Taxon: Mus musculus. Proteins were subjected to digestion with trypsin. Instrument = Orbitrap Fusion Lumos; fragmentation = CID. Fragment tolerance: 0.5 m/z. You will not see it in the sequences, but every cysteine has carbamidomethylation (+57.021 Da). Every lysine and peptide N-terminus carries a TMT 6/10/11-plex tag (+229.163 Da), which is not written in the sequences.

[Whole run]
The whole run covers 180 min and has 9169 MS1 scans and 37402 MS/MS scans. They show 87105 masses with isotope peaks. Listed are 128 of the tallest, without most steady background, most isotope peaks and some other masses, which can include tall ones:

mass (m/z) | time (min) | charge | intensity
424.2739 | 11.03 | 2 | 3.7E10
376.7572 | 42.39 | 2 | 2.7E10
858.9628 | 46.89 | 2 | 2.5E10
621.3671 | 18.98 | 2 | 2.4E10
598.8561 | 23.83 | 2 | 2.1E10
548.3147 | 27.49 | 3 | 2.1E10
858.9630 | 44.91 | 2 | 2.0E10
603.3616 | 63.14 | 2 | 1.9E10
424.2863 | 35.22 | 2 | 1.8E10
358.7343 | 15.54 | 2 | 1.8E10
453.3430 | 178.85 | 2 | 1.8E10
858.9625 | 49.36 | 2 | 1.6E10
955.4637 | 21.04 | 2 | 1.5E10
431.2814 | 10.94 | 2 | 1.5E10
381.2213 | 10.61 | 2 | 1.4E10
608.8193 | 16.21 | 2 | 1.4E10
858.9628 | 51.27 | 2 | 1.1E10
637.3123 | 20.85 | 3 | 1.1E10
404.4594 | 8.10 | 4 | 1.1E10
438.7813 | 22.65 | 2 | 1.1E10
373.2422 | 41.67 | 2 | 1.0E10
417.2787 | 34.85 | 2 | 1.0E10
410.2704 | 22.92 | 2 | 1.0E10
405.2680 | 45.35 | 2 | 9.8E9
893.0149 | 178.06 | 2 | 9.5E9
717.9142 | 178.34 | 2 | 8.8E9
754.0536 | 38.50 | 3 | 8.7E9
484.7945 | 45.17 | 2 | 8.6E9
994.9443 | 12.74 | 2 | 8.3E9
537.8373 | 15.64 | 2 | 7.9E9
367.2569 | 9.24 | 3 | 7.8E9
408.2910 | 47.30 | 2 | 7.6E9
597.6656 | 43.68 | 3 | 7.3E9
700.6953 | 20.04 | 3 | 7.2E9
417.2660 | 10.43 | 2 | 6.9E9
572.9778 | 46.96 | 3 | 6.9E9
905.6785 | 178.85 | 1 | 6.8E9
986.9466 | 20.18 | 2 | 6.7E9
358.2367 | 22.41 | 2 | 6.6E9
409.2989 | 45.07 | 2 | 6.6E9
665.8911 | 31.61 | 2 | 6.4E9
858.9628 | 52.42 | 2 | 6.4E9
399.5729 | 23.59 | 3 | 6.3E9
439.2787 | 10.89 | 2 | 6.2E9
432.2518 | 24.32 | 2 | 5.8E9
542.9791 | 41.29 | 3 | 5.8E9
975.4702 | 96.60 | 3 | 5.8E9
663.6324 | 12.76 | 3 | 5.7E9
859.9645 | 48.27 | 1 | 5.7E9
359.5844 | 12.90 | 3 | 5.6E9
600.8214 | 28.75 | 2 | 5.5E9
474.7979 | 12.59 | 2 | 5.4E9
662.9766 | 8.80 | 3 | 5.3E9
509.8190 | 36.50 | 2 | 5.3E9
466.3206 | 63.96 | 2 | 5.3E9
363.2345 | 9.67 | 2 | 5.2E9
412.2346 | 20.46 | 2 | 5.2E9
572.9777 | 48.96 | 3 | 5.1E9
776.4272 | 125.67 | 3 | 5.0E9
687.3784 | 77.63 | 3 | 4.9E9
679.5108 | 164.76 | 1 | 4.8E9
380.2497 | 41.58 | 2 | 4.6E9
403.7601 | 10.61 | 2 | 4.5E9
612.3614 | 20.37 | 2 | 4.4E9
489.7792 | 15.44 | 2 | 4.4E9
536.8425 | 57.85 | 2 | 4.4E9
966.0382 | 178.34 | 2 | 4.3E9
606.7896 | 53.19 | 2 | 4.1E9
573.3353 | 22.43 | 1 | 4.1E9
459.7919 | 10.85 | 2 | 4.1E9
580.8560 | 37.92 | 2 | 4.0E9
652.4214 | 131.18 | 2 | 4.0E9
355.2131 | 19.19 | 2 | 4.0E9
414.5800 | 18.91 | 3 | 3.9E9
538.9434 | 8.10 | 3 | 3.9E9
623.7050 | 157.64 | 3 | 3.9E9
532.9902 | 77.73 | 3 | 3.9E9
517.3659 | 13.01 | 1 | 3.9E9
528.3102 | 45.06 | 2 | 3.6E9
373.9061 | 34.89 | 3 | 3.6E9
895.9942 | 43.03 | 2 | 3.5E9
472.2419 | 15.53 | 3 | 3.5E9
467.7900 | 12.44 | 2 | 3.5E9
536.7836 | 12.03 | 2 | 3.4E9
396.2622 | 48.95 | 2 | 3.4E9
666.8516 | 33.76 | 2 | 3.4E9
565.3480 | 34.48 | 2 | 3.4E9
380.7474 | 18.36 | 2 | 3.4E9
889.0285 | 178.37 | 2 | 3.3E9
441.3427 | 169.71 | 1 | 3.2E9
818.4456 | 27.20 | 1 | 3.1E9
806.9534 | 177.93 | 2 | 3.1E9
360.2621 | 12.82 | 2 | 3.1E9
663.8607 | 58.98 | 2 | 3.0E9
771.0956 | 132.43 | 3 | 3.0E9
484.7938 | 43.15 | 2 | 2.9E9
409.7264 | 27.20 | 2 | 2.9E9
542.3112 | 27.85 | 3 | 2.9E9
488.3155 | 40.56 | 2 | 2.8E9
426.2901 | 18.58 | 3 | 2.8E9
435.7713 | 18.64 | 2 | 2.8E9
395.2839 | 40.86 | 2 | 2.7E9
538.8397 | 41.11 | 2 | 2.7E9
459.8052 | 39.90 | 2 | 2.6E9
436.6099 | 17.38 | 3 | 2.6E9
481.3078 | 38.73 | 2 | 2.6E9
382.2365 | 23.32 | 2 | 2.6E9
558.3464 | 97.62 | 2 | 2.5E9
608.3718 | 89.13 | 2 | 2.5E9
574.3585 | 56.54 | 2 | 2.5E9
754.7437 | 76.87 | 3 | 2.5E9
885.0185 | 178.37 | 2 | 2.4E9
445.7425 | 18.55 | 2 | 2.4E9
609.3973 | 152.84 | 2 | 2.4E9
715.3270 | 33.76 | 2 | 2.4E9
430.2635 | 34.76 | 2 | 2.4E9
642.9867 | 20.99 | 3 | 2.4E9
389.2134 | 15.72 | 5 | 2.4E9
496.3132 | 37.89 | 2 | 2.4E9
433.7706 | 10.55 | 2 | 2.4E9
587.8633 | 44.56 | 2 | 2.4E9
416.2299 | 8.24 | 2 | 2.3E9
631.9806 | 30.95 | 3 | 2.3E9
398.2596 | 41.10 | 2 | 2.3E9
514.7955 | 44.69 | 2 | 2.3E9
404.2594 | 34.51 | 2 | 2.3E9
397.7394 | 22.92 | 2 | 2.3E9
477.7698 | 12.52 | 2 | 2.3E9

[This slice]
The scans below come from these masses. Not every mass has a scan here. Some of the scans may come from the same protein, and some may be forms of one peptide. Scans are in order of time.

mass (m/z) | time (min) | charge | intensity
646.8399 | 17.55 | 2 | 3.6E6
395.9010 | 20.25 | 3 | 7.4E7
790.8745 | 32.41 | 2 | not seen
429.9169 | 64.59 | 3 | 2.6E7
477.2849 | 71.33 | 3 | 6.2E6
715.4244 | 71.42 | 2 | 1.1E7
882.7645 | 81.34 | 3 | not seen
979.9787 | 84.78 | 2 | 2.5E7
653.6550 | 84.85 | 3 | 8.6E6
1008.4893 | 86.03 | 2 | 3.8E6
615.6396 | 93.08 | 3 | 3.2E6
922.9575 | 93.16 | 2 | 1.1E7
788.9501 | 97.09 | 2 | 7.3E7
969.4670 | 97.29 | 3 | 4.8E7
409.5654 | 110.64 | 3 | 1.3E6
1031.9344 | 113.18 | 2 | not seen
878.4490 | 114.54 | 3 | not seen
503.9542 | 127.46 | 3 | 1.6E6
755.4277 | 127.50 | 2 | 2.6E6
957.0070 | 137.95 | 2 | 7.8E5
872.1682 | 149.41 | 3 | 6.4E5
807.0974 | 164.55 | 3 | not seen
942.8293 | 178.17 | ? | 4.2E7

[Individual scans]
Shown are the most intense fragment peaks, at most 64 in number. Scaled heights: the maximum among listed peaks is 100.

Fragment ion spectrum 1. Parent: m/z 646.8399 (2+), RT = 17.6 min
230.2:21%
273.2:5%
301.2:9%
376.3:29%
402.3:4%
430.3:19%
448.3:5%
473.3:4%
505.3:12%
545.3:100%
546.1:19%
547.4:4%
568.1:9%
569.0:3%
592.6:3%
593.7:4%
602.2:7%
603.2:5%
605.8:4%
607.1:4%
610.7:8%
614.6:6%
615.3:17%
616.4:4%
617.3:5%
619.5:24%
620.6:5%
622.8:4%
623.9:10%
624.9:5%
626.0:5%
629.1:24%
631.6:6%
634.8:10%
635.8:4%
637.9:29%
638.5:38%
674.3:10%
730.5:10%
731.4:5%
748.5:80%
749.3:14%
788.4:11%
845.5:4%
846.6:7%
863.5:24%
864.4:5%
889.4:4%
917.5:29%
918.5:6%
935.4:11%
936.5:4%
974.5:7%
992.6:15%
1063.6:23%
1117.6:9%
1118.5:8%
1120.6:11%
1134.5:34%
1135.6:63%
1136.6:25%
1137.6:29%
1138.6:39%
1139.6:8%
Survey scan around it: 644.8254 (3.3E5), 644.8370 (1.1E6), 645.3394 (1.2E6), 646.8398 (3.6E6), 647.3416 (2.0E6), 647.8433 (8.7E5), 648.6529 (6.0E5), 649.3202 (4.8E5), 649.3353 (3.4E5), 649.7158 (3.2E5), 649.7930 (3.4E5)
Assignments:
y_1	376.3
y_2	505.3
y_3	619.5
y_4	748.5
y_5	863.5
y_6	992.6
b_1	301.2
b_2	430.3
b_3	545.3
b_4	674.3
b_5	788.4
b_6	917.5
y_4-H2O	730.5
y_5-H2O	845.5
y_6-H2O	974.5
a_1	273.2
a_2	402.3
precursor-H2O^2	637.9
b_3 M+1	546.1
y_3 M+1	620.6
y_4 M+1	749.3
y_5 M+1	864.4
b_6 M+1	918.5
Ranking: {"AEDENEK": "high, 99%"}
Source protein: Proteasome adapter and scaffold protein ECM29 (Ecpas, Q6PDI5)

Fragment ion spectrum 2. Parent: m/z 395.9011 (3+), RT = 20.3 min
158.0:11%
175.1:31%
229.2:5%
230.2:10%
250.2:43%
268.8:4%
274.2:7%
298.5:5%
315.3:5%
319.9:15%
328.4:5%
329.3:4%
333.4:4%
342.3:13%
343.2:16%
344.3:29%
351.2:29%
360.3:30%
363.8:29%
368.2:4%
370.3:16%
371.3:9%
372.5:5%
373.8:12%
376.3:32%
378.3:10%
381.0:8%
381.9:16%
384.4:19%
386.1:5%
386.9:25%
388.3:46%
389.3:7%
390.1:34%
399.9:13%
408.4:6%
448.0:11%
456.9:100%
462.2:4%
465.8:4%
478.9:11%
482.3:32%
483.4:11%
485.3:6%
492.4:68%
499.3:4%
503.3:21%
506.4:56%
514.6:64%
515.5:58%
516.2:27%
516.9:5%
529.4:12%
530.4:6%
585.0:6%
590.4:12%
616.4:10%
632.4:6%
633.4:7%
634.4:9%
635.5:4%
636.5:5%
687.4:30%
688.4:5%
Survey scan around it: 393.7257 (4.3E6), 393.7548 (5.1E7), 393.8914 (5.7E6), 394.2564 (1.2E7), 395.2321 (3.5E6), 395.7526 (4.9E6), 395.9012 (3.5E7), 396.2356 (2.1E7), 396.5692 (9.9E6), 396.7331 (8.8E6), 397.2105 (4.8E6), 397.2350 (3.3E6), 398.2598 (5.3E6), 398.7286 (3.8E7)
Assignments:
y_1	175.1
y_2	274.2
y_3	388.3
y_4	503.3
y_5	590.4
y_6	687.4
y_6^2	344.3
b_1	343.2
b_2	499.3
b_2^2	250.2
b_4^2	342.3
b_5^2	399.9
b_6^2	456.9
b_7^2	506.4
y_4-H2O	485.3
b_2-NH3	482.3
a_1	315.3
precursor-H2O^3	390.1
y_3 M+1	389.3
b_2-NH3 M+1	483.4
y_6 M+1	688.4
Ranking: {"LRPSDNVR": "high, 99%"}
Source protein: a variant or close relative of Obscurin (Obscn, A2AAJ9)

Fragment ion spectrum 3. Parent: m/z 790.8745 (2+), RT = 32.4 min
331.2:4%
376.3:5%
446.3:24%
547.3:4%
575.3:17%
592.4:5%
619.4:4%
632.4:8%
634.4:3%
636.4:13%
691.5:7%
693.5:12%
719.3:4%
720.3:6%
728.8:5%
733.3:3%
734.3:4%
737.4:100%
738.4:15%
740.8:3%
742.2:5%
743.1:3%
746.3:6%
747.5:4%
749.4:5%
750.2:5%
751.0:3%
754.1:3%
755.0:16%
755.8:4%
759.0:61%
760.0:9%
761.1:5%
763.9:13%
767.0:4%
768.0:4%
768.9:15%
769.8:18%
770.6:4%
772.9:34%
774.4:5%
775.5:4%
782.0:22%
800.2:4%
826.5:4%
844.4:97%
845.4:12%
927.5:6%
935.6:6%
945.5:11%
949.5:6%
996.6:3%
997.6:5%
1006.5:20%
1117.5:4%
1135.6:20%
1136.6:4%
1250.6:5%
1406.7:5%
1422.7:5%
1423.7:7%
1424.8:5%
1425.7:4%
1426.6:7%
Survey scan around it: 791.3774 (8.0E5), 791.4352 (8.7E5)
Assignments:
y_5	636.4
y_6	737.4
y_8	949.5
y_9	1006.5
y_10	1135.6
y_11	1250.6
b_1	331.2
b_2	446.3
b_3	575.3
b_4	632.4
b_6	844.4
b_7	945.5
b_11	1406.7
y_5-NH3	619.4
y_6-NH3	720.3
y_10-H2O	1117.5
b_6-H2O	826.5
b_7-H2O	927.5
a_3	547.3
precursor-H2O^2	782.0
y_6 M+1	738.4
b_6 M+1	845.4
y_10 M+1	1136.6
Ranking: {"TDEGPDTPSYNR": "high, 99%"}
Source protein: Centrosomal protein of 170 kDa (Cep170, Q6A065)

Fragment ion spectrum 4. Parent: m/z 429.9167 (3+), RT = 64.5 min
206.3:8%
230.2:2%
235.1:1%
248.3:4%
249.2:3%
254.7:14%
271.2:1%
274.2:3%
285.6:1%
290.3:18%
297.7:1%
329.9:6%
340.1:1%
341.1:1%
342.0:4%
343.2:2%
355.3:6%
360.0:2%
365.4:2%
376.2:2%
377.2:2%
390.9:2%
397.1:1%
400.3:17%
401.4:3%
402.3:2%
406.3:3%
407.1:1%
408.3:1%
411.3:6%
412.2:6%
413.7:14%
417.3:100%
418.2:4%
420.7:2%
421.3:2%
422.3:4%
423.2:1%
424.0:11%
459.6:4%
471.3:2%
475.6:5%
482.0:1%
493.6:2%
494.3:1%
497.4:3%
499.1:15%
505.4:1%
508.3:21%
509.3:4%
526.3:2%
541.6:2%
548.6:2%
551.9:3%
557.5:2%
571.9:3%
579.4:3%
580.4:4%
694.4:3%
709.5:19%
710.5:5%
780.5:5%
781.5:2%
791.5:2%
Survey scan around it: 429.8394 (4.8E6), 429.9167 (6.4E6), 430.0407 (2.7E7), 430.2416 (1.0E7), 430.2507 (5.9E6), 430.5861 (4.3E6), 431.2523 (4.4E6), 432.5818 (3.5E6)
Assignments:
y_2	274.2
y_3	411.3
y_4^2	254.7
y_5	579.4
y_5^2	290.3
y_6	694.4
y_7	791.5
b_2	400.3
b_3	497.4
b_5	709.5
b_5^2	355.3
b_6	780.5
b_8-H2O^2	499.1
y_4 or b_8^2	508.3
precursor-H2O^3	424.0
b_2 M+1	401.4
b_5 M+1	710.5
b_6 M+1	781.5
Ranking: {"LGPPDAPHVR": "high, 99%"}
Source protein: Obscurin (Obscn, A2AAJ9)

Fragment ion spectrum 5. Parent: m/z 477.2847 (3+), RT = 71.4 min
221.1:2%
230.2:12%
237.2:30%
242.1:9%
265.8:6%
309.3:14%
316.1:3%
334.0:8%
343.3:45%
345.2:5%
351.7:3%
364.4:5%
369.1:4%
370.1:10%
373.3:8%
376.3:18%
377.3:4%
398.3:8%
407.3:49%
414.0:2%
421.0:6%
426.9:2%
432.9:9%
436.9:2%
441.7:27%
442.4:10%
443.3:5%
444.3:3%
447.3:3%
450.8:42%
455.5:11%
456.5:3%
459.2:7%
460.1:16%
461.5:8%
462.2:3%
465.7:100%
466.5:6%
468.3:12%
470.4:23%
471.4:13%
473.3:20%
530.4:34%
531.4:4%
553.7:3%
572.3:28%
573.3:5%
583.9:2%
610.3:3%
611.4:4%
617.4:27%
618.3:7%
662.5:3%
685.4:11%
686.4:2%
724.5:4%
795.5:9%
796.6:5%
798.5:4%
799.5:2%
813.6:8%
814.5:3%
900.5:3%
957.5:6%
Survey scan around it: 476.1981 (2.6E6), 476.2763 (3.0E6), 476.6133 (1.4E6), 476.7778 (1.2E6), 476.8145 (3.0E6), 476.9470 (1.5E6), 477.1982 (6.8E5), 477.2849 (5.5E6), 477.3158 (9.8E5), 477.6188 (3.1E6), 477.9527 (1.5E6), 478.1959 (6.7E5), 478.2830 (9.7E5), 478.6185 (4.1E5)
Assignments:
y_1	376.3
y_2	473.3
y_2^2	237.2
y_3	530.4
y_4	617.4
y_4^2	309.3
y_5^2	373.3
b_5	685.4
b_5^2	343.3
b_6	813.6
b_6^2	407.3
b_7	900.5
b_7^2	450.8
b_8	957.5
b_6-H2O^2	398.3
b_8-H2O^2	470.4
a_2	316.1
b_4 or y_9^2	572.3
y_1 M+1	377.3
y_3 M+1	531.4
y_4 M+1	618.3
b_5 M+1	686.4
b_6 M+1	814.5
Ranking: {"GGVELQSGPK": "high, 99%"}
Source protein: Obscurin (Obscn, A2AAJ9)

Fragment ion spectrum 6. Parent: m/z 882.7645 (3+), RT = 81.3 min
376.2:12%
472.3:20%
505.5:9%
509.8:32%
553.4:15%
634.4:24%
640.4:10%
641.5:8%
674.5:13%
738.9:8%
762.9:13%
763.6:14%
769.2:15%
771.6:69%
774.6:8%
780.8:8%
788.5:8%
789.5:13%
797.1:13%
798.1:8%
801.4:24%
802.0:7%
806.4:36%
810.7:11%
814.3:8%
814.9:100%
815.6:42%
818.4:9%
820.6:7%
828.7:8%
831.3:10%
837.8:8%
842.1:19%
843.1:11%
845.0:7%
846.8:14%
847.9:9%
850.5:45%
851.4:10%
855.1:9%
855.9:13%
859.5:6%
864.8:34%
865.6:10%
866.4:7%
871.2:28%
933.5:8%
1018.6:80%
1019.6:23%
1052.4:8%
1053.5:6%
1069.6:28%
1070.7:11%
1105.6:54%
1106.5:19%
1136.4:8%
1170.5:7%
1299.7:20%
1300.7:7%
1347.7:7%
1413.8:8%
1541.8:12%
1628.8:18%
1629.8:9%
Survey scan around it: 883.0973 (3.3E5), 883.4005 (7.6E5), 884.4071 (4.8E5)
Assignments:
y_1	376.2
y_2	505.5
y_3	634.4
y_4	763.6
y_5	850.5
y_7	1018.6
y_7^2	509.8
y_8	1105.6
y_8^2	553.4
y_10	1347.7
y_10^2	674.5
y_11^2	738.9
y_12^2	789.5
b_2	472.3
b_4	640.4
b_8	1069.6
b_9	1170.5
b_10	1299.7
b_11	1413.8
b_12	1541.8
b_12^2	771.6
b_13	1628.8
b_13^2	814.9
y_13-H2O^2	845.0
b_16-H2O^2	933.5
y_5 M+1	851.4
y_7 M+1	1019.6
b_8 M+1	1070.7
y_8 M+1	1106.5
b_10 M+1	1300.7
b_13 M+1	1629.8
Ranking: {"ELPAENGETENQSPASEEEK": "high, 99%"}
Source protein: Non-histone chromosomal protein HMG-14 (Hmgn1, P18608)

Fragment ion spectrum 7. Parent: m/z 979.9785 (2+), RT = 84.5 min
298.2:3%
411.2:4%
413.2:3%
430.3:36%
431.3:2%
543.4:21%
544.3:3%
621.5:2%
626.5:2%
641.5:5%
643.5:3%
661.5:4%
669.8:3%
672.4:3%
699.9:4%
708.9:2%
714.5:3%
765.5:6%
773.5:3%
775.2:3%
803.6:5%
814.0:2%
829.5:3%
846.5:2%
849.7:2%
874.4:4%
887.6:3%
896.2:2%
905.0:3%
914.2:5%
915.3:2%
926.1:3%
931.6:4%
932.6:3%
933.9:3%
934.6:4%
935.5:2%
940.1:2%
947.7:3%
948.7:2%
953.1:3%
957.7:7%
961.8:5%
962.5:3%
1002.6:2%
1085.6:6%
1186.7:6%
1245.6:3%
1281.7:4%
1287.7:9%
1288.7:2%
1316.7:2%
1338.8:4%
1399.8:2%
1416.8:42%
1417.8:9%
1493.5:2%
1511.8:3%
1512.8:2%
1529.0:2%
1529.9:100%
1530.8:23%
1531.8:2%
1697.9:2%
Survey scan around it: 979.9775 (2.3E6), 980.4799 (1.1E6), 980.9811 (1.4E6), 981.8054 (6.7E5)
Assignments:
y_4	430.3
y_5	543.4
y_6	672.4
y_7	773.5
y_8	874.4
y_9	1002.6
y_11	1245.6
y_12	1316.7
y_14	1530.8
b_3	544.3
b_4	643.5
b_5	714.5
b_6	829.5
b_7	957.7
b_8	1085.6
b_9	1186.7
b_10	1287.7
b_11	1416.8
b_12	1529.9
b_14	1697.9
y_4-NH3	413.2
b_2-H2O	411.2
b_4-NH3	626.5
b_11-NH3	1399.8
b_12-H2O	1511.8
y_4 M+1	431.3
b_10 M+1	1288.7
b_11 M+1	1417.8
y_14 M+1	1531.8
Ranking: {"QADVADQQTTELPAEN": "high, 98%"}
Source protein: Non-histone chromosomal protein HMG-14 (Hmgn1, P18608)

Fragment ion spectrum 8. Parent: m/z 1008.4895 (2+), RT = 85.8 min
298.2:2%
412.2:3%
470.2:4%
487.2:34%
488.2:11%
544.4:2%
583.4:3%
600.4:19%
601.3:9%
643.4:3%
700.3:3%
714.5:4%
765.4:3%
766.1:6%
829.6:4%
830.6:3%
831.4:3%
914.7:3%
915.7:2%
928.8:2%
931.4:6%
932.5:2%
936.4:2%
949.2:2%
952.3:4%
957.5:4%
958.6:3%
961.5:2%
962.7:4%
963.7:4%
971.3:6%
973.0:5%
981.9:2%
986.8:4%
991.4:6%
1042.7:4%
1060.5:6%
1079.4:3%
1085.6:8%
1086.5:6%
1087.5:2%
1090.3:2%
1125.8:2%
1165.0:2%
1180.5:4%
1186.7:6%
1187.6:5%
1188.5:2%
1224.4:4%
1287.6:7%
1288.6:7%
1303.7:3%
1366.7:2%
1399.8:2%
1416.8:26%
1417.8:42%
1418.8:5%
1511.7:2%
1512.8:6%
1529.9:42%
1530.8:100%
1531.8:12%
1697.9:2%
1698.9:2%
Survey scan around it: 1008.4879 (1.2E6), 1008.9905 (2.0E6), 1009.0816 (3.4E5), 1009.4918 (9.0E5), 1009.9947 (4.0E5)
Relative to scan 7, the neutral mass is about 57.02 Da heavier. Recurring here: scan 7's b_6, b_7, b_8, b_9, b_10, b_11, b_12 and b_14. Shifted by that mass: scan 7's y_4 to 487.2 (y_5 here), y_5 to 600.4 (y_6 here).
Assignments:
y_5	487.2
y_6	600.4
b_3	544.4
b_4	643.4
b_5	714.5
b_6	829.6
b_7	957.5
b_8	1085.6
b_9	1186.7
b_10	1287.6
b_11	1416.8
b_12	1529.9
b_14	1697.9
y_5-NH3	470.2
y_6-NH3	583.4
b_2-NH3	412.2
b_11-NH3	1399.8
b_12-H2O	1511.7
b_12-NH3	1512.8
y_5 M+1	488.2
y_6 M+1	601.3
b_6 M+1	830.6
b_8 M+1	1086.5
b_10 M+1	1288.6
b_14 M+1	1698.9
Ranking: {"QADVADQQTTELPAENG": "high, 99%"}
Source protein: Non-histone chromosomal protein HMG-14 (Hmgn1, P18608)

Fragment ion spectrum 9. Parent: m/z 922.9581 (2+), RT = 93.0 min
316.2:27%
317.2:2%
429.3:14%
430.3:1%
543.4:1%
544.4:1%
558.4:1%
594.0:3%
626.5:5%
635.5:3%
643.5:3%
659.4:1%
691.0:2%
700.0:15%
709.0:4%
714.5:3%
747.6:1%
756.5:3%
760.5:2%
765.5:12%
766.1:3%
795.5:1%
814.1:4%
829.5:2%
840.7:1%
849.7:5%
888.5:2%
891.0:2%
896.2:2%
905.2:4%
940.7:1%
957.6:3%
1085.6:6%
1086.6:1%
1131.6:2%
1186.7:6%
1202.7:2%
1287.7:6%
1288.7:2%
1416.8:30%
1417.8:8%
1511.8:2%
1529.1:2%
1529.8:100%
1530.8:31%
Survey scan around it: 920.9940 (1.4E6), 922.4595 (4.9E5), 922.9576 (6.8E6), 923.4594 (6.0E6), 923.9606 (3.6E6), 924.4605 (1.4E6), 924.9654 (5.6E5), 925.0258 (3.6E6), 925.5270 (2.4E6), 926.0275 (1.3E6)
Relative to scan 7, the neutral mass is about 114.04 Da lighter. Recurring here: that scan's b_4, b_5, b_6, b_7, b_8, b_9, b_10 and b_12. Shifted by that mass: that scan's y_4 to 316.2 (y_3 here), y_6 to 558.4 (y_5 here), y_7 to 659.4 (y_6 here), y_8 to 760.5 (y_7 here), y_14 to 1416.8 (y_13 here).
Assignments:
y_3	316.2
y_5	558.4
y_6	659.4
y_7	760.5
y_13	1416.8
b_4	643.5
b_5	714.5
b_6	829.5
b_7	957.6
b_8	1085.6
b_9	1186.7
b_10	1287.7
b_12	1529.8
b_4-NH3	626.5
b_12-H2O	1511.8
y_4 or b_2	429.3
b_8 M+1	1086.6
b_10 M+1	1288.7
y_13 M+1	1417.8
b_12 M+1	1530.8
Ranking: {"QADVADQQTTELPAE": "high, 99%"}
Source protein: Non-histone chromosomal protein HMG-14 (Hmgn1, P18608)

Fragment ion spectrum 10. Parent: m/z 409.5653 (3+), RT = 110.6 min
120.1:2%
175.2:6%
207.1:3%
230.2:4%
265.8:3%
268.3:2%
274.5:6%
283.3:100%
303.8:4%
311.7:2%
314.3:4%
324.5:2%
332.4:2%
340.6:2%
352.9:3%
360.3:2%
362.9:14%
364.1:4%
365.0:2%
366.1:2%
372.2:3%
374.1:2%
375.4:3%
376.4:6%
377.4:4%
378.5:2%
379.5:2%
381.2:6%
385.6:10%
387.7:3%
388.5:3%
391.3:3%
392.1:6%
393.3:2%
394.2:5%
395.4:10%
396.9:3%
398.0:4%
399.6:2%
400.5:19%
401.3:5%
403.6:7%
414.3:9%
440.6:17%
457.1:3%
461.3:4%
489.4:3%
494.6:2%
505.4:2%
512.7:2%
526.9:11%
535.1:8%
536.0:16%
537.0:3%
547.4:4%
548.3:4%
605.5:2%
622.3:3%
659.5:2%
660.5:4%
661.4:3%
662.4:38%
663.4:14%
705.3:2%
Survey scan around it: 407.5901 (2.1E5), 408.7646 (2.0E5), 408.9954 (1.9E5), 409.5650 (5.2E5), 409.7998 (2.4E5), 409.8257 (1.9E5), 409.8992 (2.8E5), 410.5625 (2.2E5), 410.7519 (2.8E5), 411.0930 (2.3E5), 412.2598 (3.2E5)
Assignments:
y_1	175.2
y_4^2	283.3
y_6^2	414.3
b_2	400.5
b_4	662.4
b_7^2	526.9
b_4 M+1	663.4
Ranking: {"GLFDSFRR": "fairly high, 90%"}
Source protein: Biorientation of chromosomes in cell division protein 1 (Bod1, Q5SQY2)

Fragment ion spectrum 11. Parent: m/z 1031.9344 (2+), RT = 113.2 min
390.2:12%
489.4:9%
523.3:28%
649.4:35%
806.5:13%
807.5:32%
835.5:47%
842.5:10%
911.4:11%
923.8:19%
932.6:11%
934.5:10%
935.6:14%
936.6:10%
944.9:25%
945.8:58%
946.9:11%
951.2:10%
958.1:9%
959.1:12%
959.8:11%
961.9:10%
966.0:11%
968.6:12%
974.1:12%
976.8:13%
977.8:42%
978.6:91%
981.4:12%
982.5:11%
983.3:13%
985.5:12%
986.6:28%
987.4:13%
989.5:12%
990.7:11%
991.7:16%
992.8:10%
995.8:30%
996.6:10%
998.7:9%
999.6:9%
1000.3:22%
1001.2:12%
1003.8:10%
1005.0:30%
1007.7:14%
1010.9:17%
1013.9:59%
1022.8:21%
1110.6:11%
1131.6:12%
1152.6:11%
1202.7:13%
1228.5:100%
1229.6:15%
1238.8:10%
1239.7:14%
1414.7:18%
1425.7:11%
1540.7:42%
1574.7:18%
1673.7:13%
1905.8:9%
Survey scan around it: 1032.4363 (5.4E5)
Assignments:
y_4	523.3
y_8	911.4
y_10	1131.6
y_11	1228.5
y_12	1414.7
y_13	1574.7
y_14	1673.7
b_1	390.2
b_2	489.4
b_3	649.4
b_4	835.5
b_5	932.6
b_6	989.5
b_7	1152.6
b_8	1239.7
b_10	1425.7
b_11	1540.7
a_4	807.5
precursor-H2O^2	1022.8
y_11 M+1	1229.6
Ranking: {"CVCWPGYSGEDCSTR": "high, 99%"}
Source protein: Tenascin XB (Tnxb, A0A5F8MPH8)

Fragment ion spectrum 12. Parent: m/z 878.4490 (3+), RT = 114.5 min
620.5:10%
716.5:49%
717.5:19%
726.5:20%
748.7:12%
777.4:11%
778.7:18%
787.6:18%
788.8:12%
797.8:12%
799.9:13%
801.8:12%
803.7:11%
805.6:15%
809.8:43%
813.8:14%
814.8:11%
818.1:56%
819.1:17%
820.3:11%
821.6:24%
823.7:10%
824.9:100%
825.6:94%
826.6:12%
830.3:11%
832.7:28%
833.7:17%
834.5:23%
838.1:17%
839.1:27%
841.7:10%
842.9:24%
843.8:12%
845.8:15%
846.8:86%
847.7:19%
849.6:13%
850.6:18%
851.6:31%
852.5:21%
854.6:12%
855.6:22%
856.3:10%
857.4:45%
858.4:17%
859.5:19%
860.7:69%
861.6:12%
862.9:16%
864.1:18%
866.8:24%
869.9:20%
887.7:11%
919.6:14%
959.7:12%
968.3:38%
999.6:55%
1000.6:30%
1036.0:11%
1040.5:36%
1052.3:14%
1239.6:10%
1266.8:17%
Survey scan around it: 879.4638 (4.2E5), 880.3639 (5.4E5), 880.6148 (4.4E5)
Assignments:
y_4	716.5
y_5	787.6
y_9	1239.6
y_13^2	818.1
b_8	999.6
b_11	1266.8
b_13^2	748.7
b_15^2	850.6
b_17^2	959.7
y_4 M+1	717.5
y_5 M+1	788.8
b_8 M+1	1000.6
Ranking: {"ASPGTQDLPGIQTGM(ox)M(ox)APENK": "fairly high, 90%"}
Source protein: Centrosomal protein of 170 kDa (Cep170, Q6A065)

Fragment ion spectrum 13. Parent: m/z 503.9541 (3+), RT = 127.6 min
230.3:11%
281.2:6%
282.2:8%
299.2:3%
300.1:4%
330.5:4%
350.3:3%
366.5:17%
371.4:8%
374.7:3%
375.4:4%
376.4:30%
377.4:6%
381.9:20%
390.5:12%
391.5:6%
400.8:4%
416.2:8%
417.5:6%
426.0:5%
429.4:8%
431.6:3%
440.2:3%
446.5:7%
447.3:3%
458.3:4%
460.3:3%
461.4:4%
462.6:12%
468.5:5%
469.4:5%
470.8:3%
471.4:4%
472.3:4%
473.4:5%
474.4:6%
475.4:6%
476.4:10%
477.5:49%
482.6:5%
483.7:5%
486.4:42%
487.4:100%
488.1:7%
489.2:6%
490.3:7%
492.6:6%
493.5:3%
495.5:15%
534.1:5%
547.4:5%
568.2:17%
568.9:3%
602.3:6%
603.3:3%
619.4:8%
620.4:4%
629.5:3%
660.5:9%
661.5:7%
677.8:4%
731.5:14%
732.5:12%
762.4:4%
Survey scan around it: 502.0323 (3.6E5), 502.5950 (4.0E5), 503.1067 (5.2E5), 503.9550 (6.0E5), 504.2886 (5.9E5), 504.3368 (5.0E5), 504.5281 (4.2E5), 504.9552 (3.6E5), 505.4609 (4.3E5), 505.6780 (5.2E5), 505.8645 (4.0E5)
Assignments:
y_1	376.4
y_3	619.4
y_4^2	390.5
b_2	476.4
b_3	547.4
b_4	660.5
b_5	731.5
b_5^2	366.5
b_8^2	568.2
y_2-H2O	487.4
y_3 M+1	620.4
Ranking: {"FVALACNEK": "high, 99%"}
Source protein: Isoform ICAD-S of DNA fragmentation factor subunit alpha (Dffa, O54786-2) (or a close relative)

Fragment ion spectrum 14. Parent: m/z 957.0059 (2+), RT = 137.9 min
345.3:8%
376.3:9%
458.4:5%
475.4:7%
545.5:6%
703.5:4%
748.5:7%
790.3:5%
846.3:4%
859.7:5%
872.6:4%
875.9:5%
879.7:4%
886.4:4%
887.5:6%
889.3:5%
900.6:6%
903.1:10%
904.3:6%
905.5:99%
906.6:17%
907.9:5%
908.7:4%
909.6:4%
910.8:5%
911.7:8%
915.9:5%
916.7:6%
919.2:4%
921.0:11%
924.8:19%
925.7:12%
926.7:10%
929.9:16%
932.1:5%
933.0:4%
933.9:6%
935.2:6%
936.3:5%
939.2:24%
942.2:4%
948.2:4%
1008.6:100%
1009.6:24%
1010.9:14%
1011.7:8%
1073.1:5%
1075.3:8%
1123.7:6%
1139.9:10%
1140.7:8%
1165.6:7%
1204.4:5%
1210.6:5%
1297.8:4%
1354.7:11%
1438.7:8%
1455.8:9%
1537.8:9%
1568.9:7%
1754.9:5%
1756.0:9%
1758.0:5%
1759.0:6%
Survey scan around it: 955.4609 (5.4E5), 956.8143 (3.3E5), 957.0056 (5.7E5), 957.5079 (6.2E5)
Assignments:
y_1	376.3
y_2	475.4
y_4	748.5
y_5	911.7
y_6	1008.6
y_7	1123.7
y_8	1210.6
y_9	1297.8
y_10	1354.7
y_11	1455.8
y_12	1568.9
b_1	345.3
b_5	703.5
b_7	905.5
b_9	1165.6
b_11	1438.7
b_12	1537.8
b_7-H2O	887.5
precursor-H2O^2	948.2
b_7 M+1	906.6
y_6 M+1	1009.6
Ranking: {"DITGSSDPYCIVK": "high, 99%"}
Source protein: Ras GTPase-activating protein 4 (Rasa4, Q6PFQ7)

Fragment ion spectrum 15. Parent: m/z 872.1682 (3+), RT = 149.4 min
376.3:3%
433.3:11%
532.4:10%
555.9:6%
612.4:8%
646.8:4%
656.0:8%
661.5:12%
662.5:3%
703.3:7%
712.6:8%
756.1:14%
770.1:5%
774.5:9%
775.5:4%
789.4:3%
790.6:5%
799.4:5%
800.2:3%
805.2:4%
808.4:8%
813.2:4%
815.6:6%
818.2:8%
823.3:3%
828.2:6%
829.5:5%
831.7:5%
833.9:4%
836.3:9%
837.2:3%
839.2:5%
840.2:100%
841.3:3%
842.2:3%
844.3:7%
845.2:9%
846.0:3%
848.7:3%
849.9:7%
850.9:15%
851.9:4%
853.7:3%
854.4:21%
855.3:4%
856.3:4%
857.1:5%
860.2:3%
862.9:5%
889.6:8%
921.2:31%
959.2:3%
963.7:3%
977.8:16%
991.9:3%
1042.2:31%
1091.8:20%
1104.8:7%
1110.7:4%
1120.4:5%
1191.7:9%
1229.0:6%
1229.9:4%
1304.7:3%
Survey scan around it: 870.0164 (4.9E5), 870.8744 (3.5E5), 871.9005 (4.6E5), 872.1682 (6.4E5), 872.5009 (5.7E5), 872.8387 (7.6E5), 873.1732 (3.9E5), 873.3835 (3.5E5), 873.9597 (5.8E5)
Assignments:
y_1	376.3
y_2	433.3
y_3	532.4
y_4	661.5
y_5	774.5
y_6	889.6
y_8	1104.8
y_9	1191.7
y_10	1304.7
b_6	1110.7
b_6^2	555.9
b_7^2	612.4
b_8^2	656.0
b_9^2	712.6
b_10^2	756.1
b_13^2	921.2
b_14^2	977.8
b_15^2	1042.2
b_16^2	1091.8
b_5-H2O	963.7
y_4 M+1	662.5
y_5 M+1	775.5
Ranking: {"EKPAPELSLSSQDLEVGK": "high, 99%"}
Source protein: Isoform ICAD-S of DNA fragmentation factor subunit alpha (Dffa, O54786-2) (or a close relative)

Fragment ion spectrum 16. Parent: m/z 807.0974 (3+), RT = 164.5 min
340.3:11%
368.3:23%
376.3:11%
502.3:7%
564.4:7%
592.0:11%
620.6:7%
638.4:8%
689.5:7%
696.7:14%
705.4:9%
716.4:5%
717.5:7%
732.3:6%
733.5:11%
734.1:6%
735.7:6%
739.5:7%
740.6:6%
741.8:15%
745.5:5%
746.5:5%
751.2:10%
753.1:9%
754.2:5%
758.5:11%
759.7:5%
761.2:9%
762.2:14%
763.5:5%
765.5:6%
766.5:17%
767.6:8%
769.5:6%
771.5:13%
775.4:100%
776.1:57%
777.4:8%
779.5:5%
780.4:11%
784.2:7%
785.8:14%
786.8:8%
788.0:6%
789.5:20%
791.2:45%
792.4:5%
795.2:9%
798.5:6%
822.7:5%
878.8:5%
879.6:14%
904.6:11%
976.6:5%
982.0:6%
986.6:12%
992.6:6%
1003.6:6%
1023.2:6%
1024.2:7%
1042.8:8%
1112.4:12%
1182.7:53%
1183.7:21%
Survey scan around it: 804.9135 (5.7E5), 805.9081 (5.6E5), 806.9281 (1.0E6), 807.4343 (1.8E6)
Assignments:
y_1	376.3
y_3	638.4
y_4	766.5
y_5	879.6
y_6	992.6
y_11^2	733.5
b_5	758.5
b_9	1182.7
b_9^2	592.0
b_12-H2O^2	705.4
b_13-H2O^2	762.2
b_5 M+1	759.7
y_4 M+1	767.6
b_9 M+1	1183.7
Ranking: {"TPSDQPVDIGTSLIQDM(ox)K": "fairly high, 90%"}
Source protein: Leucine-zipper-like transcriptional regulator 1 (Lztr1, Q9CQ33)

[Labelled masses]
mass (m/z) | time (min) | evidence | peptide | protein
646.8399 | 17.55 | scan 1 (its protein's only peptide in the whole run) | AEDENEK | Ecpas (rests on one peptide)
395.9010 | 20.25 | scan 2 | LRPSDNVR | a variant or close relative of Obscn
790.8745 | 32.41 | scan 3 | TDEGPDTPSYNR | Cep170
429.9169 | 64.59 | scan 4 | LGPPDAPHVR | Obscn
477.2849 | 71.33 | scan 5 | GGVELQSGPK | Obscn
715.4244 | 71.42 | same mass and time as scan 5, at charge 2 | GGVELQSGPK | Obscn
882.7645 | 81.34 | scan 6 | ELPAENGETENQSPASEEEK | Hmgn1
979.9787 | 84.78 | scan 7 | QADVADQQTTELPAEN | Hmgn1
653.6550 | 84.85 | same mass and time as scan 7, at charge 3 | QADVADQQTTELPAEN | Hmgn1
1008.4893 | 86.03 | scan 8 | QADVADQQTTELPAENG | Hmgn1
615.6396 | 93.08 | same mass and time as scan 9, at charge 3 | QADVADQQTTELPAE | Hmgn1
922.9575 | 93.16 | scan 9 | QADVADQQTTELPAE | Hmgn1
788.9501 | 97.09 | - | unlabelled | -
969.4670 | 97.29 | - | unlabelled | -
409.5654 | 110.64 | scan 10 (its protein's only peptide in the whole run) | GLFDSFRR | Bod1 (rests on one peptide)
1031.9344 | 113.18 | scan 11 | CVCWPGYSGEDCSTR | Tnxb
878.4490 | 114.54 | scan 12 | ASPGTQDLPGIQTGM(ox)M(ox)APENK | Cep170
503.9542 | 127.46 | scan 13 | FVALACNEK | Dffa (or a close relative)
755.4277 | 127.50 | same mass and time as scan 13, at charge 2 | FVALACNEK | Dffa (or a close relative)
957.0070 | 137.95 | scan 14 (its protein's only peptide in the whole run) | DITGSSDPYCIVK | Rasa4 (rests on one peptide)
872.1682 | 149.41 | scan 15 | EKPAPELSLSSQDLEVGK | Dffa (or a close relative)
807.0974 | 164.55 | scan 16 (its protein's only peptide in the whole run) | TPSDQPVDIGTSLIQDM(ox)K | Lztr1 (rests on one peptide)
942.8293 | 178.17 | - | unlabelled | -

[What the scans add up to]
- Scans 2, 4 and 5: 3 peptides of Obscurin (Obscn, A2AAJ9) or of its close relatives.
- Scans 3 and 12: 2 peptides of Centrosomal protein of 170 kDa (Cep170, Q6A065). These scans cover residues 311-331 and 906-917 of its 1588 residues.
- Scans 6, 7, 8 and 9: 4 peptides of Non-histone chromosomal protein HMG-14 (Hmgn1, P18608). These scans cover residues 62-91 of its 96 residues.
- Scans 13 and 15: 2 peptides of Isoform ICAD-S of DNA fragmentation factor subunit alpha (Dffa, O54786-2). These scans cover residues 85-93 and 247-264 of its 265 residues. Each could also come from a close relative.